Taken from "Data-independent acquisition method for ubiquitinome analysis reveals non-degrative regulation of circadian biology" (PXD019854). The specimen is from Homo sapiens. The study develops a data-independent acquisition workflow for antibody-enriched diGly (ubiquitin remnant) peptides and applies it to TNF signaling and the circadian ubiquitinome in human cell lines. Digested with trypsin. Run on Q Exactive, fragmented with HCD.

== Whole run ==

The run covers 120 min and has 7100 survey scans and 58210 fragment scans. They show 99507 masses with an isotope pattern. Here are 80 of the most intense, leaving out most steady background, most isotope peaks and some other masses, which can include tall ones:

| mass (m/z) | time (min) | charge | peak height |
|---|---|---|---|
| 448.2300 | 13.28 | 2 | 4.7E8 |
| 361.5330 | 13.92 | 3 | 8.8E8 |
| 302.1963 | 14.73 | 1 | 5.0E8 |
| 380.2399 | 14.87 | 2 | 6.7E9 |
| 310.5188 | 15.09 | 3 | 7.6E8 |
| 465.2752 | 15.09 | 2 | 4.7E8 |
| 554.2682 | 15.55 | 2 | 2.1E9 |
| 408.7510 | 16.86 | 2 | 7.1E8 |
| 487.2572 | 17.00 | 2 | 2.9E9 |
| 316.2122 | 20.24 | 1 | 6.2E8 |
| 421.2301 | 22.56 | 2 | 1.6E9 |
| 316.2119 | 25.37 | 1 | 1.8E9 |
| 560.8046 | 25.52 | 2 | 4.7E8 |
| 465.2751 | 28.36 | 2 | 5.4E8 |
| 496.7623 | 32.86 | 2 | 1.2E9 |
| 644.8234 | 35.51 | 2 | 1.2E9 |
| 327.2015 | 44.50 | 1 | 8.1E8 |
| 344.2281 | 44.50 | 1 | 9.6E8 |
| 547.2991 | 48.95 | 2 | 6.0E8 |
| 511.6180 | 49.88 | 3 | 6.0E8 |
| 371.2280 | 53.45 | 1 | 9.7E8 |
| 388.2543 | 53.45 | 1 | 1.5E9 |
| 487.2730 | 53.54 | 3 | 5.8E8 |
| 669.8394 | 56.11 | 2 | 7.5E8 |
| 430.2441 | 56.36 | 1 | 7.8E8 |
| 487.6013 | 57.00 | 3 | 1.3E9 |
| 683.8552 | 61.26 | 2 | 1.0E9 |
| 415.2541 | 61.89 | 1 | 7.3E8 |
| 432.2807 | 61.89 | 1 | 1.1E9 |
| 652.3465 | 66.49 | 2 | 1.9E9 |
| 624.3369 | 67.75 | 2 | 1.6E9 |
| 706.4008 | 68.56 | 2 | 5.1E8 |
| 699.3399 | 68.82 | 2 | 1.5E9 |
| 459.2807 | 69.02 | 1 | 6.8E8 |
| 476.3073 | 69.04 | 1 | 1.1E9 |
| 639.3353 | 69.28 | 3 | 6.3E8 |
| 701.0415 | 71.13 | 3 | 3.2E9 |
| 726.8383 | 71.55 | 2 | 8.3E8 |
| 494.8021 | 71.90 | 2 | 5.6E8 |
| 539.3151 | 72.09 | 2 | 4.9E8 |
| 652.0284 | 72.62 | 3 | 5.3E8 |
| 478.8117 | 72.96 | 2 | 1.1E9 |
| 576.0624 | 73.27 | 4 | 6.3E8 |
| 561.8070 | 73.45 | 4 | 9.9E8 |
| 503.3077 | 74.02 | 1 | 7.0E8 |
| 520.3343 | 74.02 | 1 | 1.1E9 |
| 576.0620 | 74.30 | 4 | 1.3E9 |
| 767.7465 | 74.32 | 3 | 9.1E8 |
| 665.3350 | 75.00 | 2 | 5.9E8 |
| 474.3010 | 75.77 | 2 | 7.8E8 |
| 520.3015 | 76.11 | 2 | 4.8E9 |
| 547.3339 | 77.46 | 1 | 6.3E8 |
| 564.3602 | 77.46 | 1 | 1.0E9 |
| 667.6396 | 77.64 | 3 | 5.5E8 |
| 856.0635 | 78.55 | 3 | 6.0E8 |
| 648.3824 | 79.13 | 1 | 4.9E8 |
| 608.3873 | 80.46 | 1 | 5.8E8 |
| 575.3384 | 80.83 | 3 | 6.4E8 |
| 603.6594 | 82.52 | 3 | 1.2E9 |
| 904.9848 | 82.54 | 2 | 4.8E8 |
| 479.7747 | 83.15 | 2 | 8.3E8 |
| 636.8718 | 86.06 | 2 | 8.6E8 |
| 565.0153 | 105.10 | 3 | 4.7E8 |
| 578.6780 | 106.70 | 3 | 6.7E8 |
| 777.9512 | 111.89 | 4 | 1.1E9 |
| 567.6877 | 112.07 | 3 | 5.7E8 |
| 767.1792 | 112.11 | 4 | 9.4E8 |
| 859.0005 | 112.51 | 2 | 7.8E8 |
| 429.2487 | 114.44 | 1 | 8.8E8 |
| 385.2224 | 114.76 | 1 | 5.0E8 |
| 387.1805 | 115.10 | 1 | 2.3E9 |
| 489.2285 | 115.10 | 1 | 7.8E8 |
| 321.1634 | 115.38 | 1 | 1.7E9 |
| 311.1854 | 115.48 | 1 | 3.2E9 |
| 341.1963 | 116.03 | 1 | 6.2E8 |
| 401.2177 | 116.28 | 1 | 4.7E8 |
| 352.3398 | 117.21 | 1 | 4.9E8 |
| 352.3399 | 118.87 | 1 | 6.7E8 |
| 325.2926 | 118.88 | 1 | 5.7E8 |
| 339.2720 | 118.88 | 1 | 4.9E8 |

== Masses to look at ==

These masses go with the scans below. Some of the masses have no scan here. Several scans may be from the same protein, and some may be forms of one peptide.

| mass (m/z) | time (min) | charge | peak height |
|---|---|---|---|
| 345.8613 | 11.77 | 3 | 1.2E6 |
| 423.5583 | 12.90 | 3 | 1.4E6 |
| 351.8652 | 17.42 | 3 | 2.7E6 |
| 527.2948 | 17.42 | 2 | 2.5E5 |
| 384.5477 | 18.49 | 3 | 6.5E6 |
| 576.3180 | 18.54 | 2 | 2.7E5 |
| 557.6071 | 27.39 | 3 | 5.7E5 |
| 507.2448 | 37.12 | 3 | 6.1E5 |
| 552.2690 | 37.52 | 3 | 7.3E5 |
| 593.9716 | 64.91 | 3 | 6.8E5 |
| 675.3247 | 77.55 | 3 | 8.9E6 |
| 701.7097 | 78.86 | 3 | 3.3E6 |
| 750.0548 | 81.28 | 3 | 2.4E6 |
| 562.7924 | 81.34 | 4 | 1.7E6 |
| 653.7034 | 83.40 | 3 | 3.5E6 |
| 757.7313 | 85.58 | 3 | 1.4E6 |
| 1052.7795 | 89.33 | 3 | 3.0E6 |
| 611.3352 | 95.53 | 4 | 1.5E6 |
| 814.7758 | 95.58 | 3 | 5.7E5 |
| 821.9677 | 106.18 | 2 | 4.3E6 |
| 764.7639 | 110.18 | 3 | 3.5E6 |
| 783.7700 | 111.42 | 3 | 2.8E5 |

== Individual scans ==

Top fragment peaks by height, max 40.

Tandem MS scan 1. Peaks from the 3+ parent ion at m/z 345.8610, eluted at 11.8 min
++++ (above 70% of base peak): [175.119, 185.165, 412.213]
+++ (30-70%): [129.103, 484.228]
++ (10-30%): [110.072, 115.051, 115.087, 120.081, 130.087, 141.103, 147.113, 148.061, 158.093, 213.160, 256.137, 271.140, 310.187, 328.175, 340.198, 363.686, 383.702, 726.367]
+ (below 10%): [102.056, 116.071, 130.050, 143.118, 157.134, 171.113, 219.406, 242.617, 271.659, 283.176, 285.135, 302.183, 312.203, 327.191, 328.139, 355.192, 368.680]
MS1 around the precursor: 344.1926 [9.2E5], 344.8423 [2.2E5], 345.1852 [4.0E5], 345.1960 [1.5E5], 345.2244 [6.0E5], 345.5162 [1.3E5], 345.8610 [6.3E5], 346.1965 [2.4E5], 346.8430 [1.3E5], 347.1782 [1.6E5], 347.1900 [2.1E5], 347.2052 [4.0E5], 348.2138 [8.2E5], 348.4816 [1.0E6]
Assignments:
| m/z | ion |
|---|---|
| 110.072 | immonium H |
| 158.093 | y1-NH3 |
| 175.119 | y1 |
| 185.165 | a2 |
| 213.160 | b2 |
| 242.617 | y4++ |
| 312.203 | int PK(gg)-CO |
| 340.198 | int PK(gg) |
| 363.686 | y5++ |
| 412.213 | y6++ |
| 484.228 | y4 |
| 726.367 | y5 |
Peptide matches:
- LVPK(gg)HGDR - 95%
Source protein: Arylamine N-acetyltransferase 1 (NAT1, P18440)

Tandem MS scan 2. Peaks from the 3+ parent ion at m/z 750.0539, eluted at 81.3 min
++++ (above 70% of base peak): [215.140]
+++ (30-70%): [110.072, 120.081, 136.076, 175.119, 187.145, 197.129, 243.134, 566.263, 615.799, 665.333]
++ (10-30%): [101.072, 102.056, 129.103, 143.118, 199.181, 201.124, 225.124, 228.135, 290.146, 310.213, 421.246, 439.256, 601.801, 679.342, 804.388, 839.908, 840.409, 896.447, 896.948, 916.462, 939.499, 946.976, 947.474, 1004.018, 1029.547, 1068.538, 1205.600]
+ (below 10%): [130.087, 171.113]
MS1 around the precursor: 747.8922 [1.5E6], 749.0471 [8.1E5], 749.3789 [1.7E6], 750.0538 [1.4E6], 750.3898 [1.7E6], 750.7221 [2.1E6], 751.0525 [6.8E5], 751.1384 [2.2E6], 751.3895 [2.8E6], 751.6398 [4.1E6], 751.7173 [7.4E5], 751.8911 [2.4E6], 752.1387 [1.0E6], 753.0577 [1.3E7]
Assignments:
| m/z | ion |
|---|---|
| 102.056 | a1 |
| 110.072 | immonium H |
| 120.081 | immonium F |
| 175.119 | y1 |
| 215.140 | a2 |
| 225.124 | b2-H2O |
| 243.134 | b2 |
| 290.146 | y2 |
| 439.256 | b4-H2O |
| 566.263 | y4 |
| 679.342 | y5 |
| 804.388 | y11++ |
| 839.908 | y12++ |
| 840.409 | y12++ 13C |
| 896.447 | y13++ |
| 896.948 | y13++ 13C |
| 939.499 | y7 |
| 946.976 | y14++ |
| 947.474 | y14++ 13C |
| 1068.538 | y8 |
| 1205.600 | y9 |
Peptide matches:
- ELITLAK(gg)C(cam)HEFLIFEDR - 99%
Source protein: Uridine 5'-monophosphate synthase (UMPS, P11172)

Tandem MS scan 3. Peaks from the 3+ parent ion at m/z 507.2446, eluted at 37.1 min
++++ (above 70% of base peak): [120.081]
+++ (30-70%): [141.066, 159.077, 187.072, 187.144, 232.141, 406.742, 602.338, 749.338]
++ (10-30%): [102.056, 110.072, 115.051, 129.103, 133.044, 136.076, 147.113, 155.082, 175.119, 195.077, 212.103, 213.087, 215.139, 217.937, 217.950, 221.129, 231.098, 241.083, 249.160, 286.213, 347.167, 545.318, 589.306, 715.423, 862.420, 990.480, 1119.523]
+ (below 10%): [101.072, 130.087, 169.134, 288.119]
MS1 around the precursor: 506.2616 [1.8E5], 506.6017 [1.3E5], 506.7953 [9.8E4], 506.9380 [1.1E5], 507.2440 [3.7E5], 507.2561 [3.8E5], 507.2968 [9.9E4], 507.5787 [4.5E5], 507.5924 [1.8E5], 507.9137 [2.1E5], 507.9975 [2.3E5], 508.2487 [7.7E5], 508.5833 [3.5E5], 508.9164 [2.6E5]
Assignments:
| m/z | ion |
|---|---|
| 102.056 | immonium E |
| 133.044 | immonium C(cam) |
| 159.077 | a2 |
| 175.119 | y1 |
| 187.072 | b2 |
| 232.141 | y2 |
| 288.119 | b3 |
| 347.167 | y3 |
| 589.306 | y4 |
| 749.338 | y5 |
| 862.420 | y6 |
| 990.480 | y8 |
| 1119.523 | y9 |
Peptide matches:
- GETIEGALC(cam)K(gg)DGR - 99%
Source protein: Serine protease FAM111B (FAM111B, Q6SJ93)

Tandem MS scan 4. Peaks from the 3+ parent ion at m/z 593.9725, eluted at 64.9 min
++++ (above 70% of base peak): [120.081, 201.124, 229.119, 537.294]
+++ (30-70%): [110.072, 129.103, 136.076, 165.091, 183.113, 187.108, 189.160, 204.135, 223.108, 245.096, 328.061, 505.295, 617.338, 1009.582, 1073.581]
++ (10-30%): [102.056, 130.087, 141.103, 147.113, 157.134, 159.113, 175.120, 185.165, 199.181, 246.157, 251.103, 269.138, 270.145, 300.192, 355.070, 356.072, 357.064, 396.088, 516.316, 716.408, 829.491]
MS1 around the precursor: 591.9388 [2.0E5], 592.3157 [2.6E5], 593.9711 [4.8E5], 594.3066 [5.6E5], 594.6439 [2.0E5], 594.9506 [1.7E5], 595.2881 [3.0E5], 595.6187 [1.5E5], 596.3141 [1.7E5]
Assignments:
| m/z | ion |
|---|---|
| 102.056 | immonium E |
| 136.076 | immonium Y |
| 175.120 | y1 |
| 201.124 | a2 |
| 229.119 | b2 |
| 246.157 | y2 |
| 300.192 | a3 |
| 505.295 | y8-CH4SO++ |
| 537.294 | y8++ |
| 617.338 | y4 |
| 716.408 | y5 |
| 829.491 | y6 |
| 1009.582 | y8-CH4SO |
| 1073.581 | y8 |
Peptide matches:
- LDVSYEPM(ox)IVK(gg)EAR - 99%
Source protein: E3 ubiquitin-protein ligase MYCBP2 (MYCBP2, O75592)

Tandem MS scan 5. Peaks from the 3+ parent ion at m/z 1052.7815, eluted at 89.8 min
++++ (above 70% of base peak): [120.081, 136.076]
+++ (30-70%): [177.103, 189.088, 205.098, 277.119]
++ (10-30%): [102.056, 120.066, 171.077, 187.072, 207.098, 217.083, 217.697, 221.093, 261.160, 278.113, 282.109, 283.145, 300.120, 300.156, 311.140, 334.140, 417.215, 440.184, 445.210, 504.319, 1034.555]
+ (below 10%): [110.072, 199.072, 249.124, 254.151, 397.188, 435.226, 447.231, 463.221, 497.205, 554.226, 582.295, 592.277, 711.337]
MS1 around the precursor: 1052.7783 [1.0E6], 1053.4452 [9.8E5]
Assignments: no assignments
Peptide matches: no reliable match

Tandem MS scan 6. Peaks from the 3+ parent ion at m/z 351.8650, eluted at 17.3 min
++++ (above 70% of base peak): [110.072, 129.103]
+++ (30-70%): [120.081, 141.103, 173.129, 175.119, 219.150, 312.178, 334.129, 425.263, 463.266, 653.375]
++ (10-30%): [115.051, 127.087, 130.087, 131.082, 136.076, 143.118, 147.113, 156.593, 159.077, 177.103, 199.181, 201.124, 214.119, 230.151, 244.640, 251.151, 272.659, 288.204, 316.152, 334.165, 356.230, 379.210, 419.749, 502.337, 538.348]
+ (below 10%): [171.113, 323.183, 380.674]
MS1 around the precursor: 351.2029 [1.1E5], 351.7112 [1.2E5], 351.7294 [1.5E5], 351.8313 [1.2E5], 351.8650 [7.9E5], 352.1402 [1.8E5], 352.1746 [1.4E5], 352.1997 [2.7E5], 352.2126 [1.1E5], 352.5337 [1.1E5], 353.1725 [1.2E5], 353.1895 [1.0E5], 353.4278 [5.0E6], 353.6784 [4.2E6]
Assignments:
| m/z | ion |
|---|---|
| 110.072 | immonium H |
| 131.082 | a2 |
| 156.593 | y2++ |
| 159.077 | b2 |
| 175.119 | y1 |
| 312.178 | y2 |
| 425.263 | y3 |
| 538.348 | y4 |
| 653.375 | y5 |
Peptide matches:
- ASK(gg)DLLHR - 99%
Source protein: E3 ubiquitin-protein ligase MYCBP2 (MYCBP2, O75592)

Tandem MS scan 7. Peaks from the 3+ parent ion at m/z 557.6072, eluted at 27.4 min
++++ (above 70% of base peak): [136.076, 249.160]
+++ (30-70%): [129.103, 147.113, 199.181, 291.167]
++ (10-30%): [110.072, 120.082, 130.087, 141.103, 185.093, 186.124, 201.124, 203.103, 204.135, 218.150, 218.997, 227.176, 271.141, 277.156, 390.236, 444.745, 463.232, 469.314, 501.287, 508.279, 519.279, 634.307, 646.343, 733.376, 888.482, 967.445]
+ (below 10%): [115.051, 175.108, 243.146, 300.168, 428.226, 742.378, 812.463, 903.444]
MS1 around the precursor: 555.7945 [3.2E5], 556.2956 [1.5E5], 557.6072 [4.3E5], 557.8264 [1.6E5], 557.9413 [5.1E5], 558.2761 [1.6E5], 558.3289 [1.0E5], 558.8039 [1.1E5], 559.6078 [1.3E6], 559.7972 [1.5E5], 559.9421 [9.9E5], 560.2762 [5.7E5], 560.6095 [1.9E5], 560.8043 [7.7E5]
Assignments:
| m/z | ion |
|---|---|
| 129.103 | y1-H2O |
| 130.087 | y1-NH3 |
| 136.076 | immonium Y |
| 147.113 | y1 |
| 186.124 | y2-H2O |
| 204.135 | y2 |
| 249.160 | a2 |
| 277.156 | b2 |
| 291.167 | y3 |
| 300.168 | int GK(gg) |
| 390.236 | y4 |
| 428.226 | int GK(gg)Q |
| 463.232 | int YGK(gg) |
| 519.279 | y5 |
| 634.307 | y6 |
| 733.376 | y7 |
| 903.444 | y9-CH4SO |
| 967.445 | y9 |
Peptide matches:
- IYGK(gg)QSM(ox)VDEVSGK - 99%
Source protein: Serine protease FAM111B (FAM111B, Q6SJ93)

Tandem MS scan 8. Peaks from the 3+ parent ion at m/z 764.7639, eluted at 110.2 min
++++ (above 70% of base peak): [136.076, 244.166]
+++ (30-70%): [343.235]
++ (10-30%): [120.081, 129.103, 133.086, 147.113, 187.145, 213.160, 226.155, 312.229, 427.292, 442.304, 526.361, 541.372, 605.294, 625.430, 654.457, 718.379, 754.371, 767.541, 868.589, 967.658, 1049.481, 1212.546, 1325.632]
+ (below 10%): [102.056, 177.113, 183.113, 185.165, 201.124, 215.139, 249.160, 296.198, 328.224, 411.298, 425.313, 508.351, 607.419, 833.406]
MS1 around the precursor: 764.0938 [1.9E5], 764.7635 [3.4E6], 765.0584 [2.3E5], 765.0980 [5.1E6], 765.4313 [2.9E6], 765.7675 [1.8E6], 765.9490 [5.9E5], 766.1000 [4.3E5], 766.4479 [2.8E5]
Assignments:
| m/z | ion |
|---|---|
| 102.056 | immonium E |
| 120.081 | immonium F |
| 129.103 | y1-H2O |
| 136.076 | immonium Y |
| 147.113 | y1 |
| 183.113 | int VT-H2O |
| 185.165 | int VL-CO |
| 187.145 | int TL-CO |
| 201.124 | int VT |
| 213.160 | int VL |
| 215.139 | int TL |
| 226.155 | y2-H2O |
| 244.166 | y2 |
| 296.198 | int VVP |
| 312.229 | int LVV |
| 328.224 | int TLL |
| 343.235 | y3 |
| 411.298 | int LVVV |
| 425.313 | int LLVV |
| 427.292 | int LVTL |
| 442.304 | y4 |
| 541.372 | y5 |
| 605.294 | b5 |
| 654.457 | y6 |
| 718.379 | b6 |
| 754.371 | b13-H2O++ |
| 767.541 | y7 |
| 833.406 | b7 |
| 868.589 | y8 |
| 967.658 | y9 |
| 1049.481 | b9 |
| 1212.546 | b10 |
| 1325.632 | b11 |
Peptide matches:
- KDDFVLDSEYLVTLLVVVPK - 99%
Source protein: V-type proton ATPase subunit C 1 (ATP6V1C1, P21283)

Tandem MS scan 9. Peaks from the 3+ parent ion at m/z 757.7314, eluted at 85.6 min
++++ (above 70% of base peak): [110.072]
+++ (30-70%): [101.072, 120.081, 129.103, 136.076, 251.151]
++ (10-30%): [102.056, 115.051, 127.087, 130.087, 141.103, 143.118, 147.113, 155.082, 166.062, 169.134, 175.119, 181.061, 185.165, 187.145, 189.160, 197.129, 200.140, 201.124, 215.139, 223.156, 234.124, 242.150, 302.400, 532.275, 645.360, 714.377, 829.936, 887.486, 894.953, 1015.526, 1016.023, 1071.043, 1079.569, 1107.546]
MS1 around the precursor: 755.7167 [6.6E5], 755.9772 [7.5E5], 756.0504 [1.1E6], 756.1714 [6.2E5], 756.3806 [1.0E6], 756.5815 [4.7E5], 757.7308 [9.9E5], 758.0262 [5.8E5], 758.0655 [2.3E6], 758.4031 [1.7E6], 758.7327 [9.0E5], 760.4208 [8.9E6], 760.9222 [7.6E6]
Assignments:
| m/z | ion |
|---|---|
| 101.072 | immonium Q |
| 102.056 | immonium E |
| 110.072 | immonium H |
| 129.103 | y1-H2O |
| 130.087 | y1-NH3 |
| 147.113 | y1 |
| 223.156 | a2 |
| 251.151 | b2 |
| 532.275 | y4 |
| 645.360 | y5 |
| 887.486 | y7 |
| 1071.043 | y17-NH3++ |
Peptide matches:
- LHSVC(cam)TLSK(gg)MLEILEQQK - 90%
Source protein: Uridine 5'-monophosphate synthase (UMPS, P11172)

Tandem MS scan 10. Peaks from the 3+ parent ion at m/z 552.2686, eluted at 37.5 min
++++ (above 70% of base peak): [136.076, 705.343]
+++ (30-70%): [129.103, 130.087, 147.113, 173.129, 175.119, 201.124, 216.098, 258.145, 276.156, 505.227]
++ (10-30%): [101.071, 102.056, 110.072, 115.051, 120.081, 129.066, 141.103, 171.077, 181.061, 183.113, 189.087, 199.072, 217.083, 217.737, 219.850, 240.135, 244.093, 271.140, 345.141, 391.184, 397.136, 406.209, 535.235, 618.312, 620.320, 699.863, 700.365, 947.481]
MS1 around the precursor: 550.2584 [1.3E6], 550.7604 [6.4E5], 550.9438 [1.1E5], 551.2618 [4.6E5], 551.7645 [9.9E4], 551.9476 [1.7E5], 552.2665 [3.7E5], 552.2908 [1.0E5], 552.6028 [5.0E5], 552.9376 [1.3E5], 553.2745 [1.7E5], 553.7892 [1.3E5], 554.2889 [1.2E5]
Assignments:
| m/z | ion |
|---|---|
| 102.056 | immonium E |
| 129.103 | y1-H2O |
| 130.087 | y1-NH3 |
| 136.076 | immonium Y |
| 147.113 | y1 |
| 173.129 | int SL-CO |
| 183.113 | int SL-H2O |
| 189.087 | int ES-CO |
| 199.072 | b2-NH3 |
| 201.124 | int SL |
| 216.098 | b2 |
| 217.083 | int ES |
| 244.093 | int NE |
| 258.145 | y2-H2O |
| 276.156 | y2 |
| 345.141 | b3 |
| 391.184 | y3 |
| 406.209 | int YK(gg) |
| 505.227 | y4 |
| 618.312 | y5 |
| 705.343 | y6 |
| 947.481 | y7 |
Peptide matches:
- TNESLYK(gg)SLNDEK - 99%
Source protein: Serine protease FAM111B (FAM111B, Q6SJ93)

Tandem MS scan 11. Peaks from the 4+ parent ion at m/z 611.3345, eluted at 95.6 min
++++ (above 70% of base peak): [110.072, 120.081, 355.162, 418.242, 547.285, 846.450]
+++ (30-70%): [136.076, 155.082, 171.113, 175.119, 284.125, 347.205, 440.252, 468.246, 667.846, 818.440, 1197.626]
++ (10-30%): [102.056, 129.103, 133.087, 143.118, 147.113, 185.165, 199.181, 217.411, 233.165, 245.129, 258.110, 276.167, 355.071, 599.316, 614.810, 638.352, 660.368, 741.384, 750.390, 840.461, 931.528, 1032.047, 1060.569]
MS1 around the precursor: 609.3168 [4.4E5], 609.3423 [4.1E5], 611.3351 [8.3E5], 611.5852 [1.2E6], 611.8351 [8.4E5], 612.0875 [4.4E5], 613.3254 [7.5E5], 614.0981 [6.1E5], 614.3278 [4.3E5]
Assignments:
| m/z | ion |
|---|---|
| 102.056 | immonium E |
| 110.072 | immonium H |
| 120.081 | immonium F |
| 143.118 | a2 |
| 155.082 | int PG |
| 171.113 | b2 |
| 175.119 | y1 |
| 245.129 | int PF |
| 258.110 | int GEA |
| 276.167 | y2 |
| 284.125 | int PGE |
| 347.205 | y3 |
| 355.162 | int PGEA |
| 418.242 | y4 |
| 468.246 | int PGEAL |
| 547.285 | y5 |
| 599.316 | y11++ |
| 638.352 | b7 |
| 660.368 | y6 |
| 667.846 | y12++ |
| 818.440 | y8 |
| 846.450 | y15++ |
| 931.528 | y9 |
| 1060.569 | y10 |
| 1197.626 | y11 |
Peptide matches:
- LGIPGEALPFIHHELSALEAATR - 99%
Source protein: Oxidative stress-induced growth inhibitor 1 (OSGIN1, Q9UJX0)

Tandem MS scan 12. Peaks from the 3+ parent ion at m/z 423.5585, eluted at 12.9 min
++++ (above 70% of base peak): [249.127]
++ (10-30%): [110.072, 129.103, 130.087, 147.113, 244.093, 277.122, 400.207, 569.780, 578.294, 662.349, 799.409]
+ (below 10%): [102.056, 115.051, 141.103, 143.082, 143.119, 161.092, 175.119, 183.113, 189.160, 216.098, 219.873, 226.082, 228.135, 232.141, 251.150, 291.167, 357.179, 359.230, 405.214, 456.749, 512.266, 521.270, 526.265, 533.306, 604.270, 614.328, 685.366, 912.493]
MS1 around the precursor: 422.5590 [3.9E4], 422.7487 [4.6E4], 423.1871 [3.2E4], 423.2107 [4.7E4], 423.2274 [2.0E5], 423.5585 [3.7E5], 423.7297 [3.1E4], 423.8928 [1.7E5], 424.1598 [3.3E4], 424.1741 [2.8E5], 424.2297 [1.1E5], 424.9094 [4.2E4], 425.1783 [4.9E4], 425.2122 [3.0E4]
Assignments:
| m/z | ion |
|---|---|
| 102.056 | immonium E |
| 110.072 | immonium H |
| 129.103 | y1-H2O |
| 130.087 | y1-NH3 |
| 147.113 | y1 |
| 228.135 | b2 |
| 291.167 | y3 |
| 357.179 | b3 |
| 400.207 | y6++ |
| 456.749 | y7++ |
| 512.266 | y8-H2O++ |
| 521.270 | y8++ |
| 533.306 | y4 |
| 569.780 | y9-NH3++ |
| 578.294 | y9++ |
| 662.349 | y5 |
| 799.409 | y6 |
| 912.493 | y7 |
Peptide matches:
- INELHEK(gg)GSK - 99%
Source protein: Serine protease FAM111B (FAM111B, Q6SJ93)

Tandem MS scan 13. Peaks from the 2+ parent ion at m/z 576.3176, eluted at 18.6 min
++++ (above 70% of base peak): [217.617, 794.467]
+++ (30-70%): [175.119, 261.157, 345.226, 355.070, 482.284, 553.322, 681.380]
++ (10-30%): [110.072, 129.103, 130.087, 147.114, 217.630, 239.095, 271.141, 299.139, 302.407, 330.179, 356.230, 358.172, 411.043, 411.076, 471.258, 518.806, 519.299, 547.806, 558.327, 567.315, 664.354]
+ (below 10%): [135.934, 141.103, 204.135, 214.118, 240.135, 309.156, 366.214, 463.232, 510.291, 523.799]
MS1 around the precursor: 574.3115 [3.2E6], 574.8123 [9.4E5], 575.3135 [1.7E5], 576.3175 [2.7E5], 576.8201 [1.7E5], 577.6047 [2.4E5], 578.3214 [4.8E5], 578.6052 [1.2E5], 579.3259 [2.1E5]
Assignments:
| m/z | ion |
|---|---|
| 110.072 | immonium H |
| 175.119 | y1 |
| 330.179 | a2 |
| 345.226 | y3 |
| 356.230 | int K(gg)L |
| 358.172 | b2 |
| 471.258 | b3 |
| 482.284 | y4 |
| 510.291 | y8-NH3++ |
| 518.806 | y8++ |
| 553.322 | y5 |
| 567.315 | prec-H2O++ |
| 664.354 | y6-NH3 |
| 681.380 | y6 |
| 794.467 | y7 |
Peptide matches:
- DK(gg)LQAHGIR - 99%
Source protein: Uridine 5'-monophosphate synthase (UMPS, P11172)

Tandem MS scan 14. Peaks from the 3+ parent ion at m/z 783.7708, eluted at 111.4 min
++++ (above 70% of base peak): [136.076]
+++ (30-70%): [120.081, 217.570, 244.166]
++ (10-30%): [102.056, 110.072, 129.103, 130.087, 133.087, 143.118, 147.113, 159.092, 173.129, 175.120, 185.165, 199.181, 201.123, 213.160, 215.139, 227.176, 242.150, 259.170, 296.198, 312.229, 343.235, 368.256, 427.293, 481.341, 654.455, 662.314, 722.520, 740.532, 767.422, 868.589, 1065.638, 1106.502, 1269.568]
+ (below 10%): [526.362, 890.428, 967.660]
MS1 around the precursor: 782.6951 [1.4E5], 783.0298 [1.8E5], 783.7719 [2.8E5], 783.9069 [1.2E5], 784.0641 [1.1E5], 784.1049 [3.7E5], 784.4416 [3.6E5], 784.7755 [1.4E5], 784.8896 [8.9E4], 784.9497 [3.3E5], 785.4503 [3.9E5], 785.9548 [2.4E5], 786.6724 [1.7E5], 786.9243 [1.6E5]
Assignments:
| m/z | ion |
|---|---|
| 102.056 | immonium E |
| 120.081 | immonium F |
| 129.103 | y1-H2O |
| 130.087 | y1-NH3 |
| 136.076 | immonium Y |
| 147.113 | y1 |
| 173.129 | int VT-CO |
| 185.165 | int VL-CO |
| 199.181 | int LL-CO |
| 201.123 | int VT |
| 213.160 | int VL |
| 215.139 | int TL |
| 227.176 | int LL |
| 244.166 | y2 |
| 296.198 | int VVP |
| 312.229 | int LVV |
| 343.235 | y3 |
| 427.293 | int LVTL |
| 654.455 | y6 |
| 662.314 | b5 |
| 868.589 | y8 |
| 890.428 | b7 |
| 967.660 | y9 |
| 1106.502 | b9 |
| 1269.568 | b10 |
Peptide matches:
- (cam)-KDDFVLDSEYLVTLLVVVPK - 35%
- KD(cam)DFVLDSEYLVTLLVVVPK - 5%
- KDD(cam)FVLDSEYLVTLLVVVPK - 5%
- K(cam)DDFVLDSEYLVTLLVVVPK - 5%
Too few site-determining ions to place the modification firmly.
Source protein: V-type proton ATPase subunit C 1 (ATP6V1C1, P21283), if the peptide is right

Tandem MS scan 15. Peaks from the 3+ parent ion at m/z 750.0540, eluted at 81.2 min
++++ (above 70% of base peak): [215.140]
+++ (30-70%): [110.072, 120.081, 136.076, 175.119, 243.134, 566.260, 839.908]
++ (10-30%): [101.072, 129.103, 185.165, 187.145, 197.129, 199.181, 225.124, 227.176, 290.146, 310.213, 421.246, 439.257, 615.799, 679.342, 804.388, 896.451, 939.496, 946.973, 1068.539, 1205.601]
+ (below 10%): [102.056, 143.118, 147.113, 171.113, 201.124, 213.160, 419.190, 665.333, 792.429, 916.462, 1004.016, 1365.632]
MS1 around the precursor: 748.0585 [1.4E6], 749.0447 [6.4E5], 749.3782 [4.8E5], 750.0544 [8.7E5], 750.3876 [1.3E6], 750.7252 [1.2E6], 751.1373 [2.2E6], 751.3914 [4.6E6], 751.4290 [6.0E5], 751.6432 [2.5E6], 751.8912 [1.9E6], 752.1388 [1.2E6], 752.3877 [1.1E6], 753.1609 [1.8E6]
The same precursor as scan 2 and at about the same time. The peaks in common include that scan's y5, y7, y8, y9, y11++, y12++, y13++ and y14++.
Assignments:
| m/z | ion |
|---|---|
| 102.056 | a1 |
| 110.072 | immonium H |
| 120.081 | immonium F |
| 175.119 | y1 |
| 199.181 | int LI-CO |
| 215.140 | a2 |
| 225.124 | b2-H2O |
| 227.176 | int LI |
| 243.134 | b2 |
| 290.146 | y2 |
| 419.190 | y3 |
| 439.257 | b4-H2O |
| 566.260 | y4 |
| 679.342 | y5 |
| 792.429 | y6 |
| 804.388 | y11++ |
| 839.908 | y12++ |
| 896.451 | y13++ |
| 939.496 | y7 |
| 946.973 | y14++ |
| 1068.539 | y8 |
| 1205.601 | y9 |
| 1365.632 | y10 |
Peptide matches:
- ELITLAK(gg)C(cam)HEFLIFEDR - 99%
Source protein: Uridine 5'-monophosphate synthase (UMPS, P11172)

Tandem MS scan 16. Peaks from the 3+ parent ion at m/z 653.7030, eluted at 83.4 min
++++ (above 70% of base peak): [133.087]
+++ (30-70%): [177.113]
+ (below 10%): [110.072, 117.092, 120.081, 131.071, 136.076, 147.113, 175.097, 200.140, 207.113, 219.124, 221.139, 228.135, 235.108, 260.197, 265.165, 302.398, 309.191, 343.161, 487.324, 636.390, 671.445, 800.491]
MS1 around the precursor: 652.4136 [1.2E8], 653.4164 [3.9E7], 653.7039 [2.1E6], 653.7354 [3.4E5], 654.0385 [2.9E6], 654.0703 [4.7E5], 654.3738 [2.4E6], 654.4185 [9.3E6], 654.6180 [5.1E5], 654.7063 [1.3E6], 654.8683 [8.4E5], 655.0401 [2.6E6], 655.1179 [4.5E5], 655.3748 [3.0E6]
Assignments:
| m/z | ion |
|---|---|
| 136.076 | immonium Y |
| 147.113 | y1 |
| 207.113 | a2 |
| 235.108 | b2 |
| 260.197 | y2 |
| 487.324 | y4 |
| 671.445 | y6 |
| 800.491 | y7 |
Peptide matches:
- YAINLDVQK(gg)EAINLLK - 90%
Source protein: Serine protease FAM111B (FAM111B, Q6SJ93)

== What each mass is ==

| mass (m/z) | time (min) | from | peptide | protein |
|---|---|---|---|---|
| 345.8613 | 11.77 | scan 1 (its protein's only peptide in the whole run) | LVPK(gg)HGDR | NAT1 (rests on one peptide) |
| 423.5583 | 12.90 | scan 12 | INELHEK(gg)GSK | FAM111B |
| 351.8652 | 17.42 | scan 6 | ASK(gg)DLLHR | MYCBP2 |
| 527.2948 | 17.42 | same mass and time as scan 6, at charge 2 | ASK(gg)DLLHR | MYCBP2 |
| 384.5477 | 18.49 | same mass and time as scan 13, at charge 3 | DK(gg)LQAHGIR | UMPS |
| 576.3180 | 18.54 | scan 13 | DK(gg)LQAHGIR | UMPS |
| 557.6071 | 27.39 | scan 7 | IYGK(gg)QSM(ox)VDEVSGK | FAM111B |
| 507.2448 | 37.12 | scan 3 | GETIEGALC(cam)K(gg)DGR | FAM111B |
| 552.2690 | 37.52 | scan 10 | TNESLYK(gg)SLNDEK | FAM111B |
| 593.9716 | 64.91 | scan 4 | LDVSYEPM(ox)IVK(gg)EAR | MYCBP2 |
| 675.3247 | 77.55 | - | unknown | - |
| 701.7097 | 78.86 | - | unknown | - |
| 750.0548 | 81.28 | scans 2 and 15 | ELITLAK(gg)C(cam)HEFLIFEDR | UMPS |
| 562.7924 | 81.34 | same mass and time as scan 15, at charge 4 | ELITLAK(gg)C(cam)HEFLIFEDR | UMPS |
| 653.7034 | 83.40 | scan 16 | YAINLDVQK(gg)EAINLLK | FAM111B |
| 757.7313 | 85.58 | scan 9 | LHSVC(cam)TLSK(gg)MLEILEQQK | UMPS |
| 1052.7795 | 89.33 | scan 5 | unknown | - |
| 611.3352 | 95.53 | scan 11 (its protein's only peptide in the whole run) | LGIPGEALPFIHHELSALEAATR | OSGIN1 (rests on one peptide) |
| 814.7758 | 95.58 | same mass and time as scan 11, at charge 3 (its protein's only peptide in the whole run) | LGIPGEALPFIHHELSALEAATR | OSGIN1 (rests on one peptide) |
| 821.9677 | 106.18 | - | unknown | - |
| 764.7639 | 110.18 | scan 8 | KDDFVLDSEYLVTLLVVVPK | ATP6V1C1 |
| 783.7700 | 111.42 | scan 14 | (cam)-KDDFVLDSEYLVTLLVVVPK (only a guess) | ATP6V1C1, if the peptide is right |

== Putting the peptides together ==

- Scans 2, 9, 13 and 15: 3 peptides of Uridine 5'-monophosphate synthase (UMPS, P11172). These scans cover residues 161-187 and 297-313 of its 480 residues.
- Scans 3, 7, 10, 12 and 16: 5 peptides of Serine protease FAM111B (FAM111B, Q6SJ93). These scans cover residues 201-210, 218-230, 249-262, 374-389 and 697-709 of its 734 residues.
- Scans 4 and 6: 2 peptides of E3 ubiquitin-protein ligase MYCBP2 (MYCBP2, O75592). These scans cover residues 1919-1926 and 2356-2369 of its 4678 residues.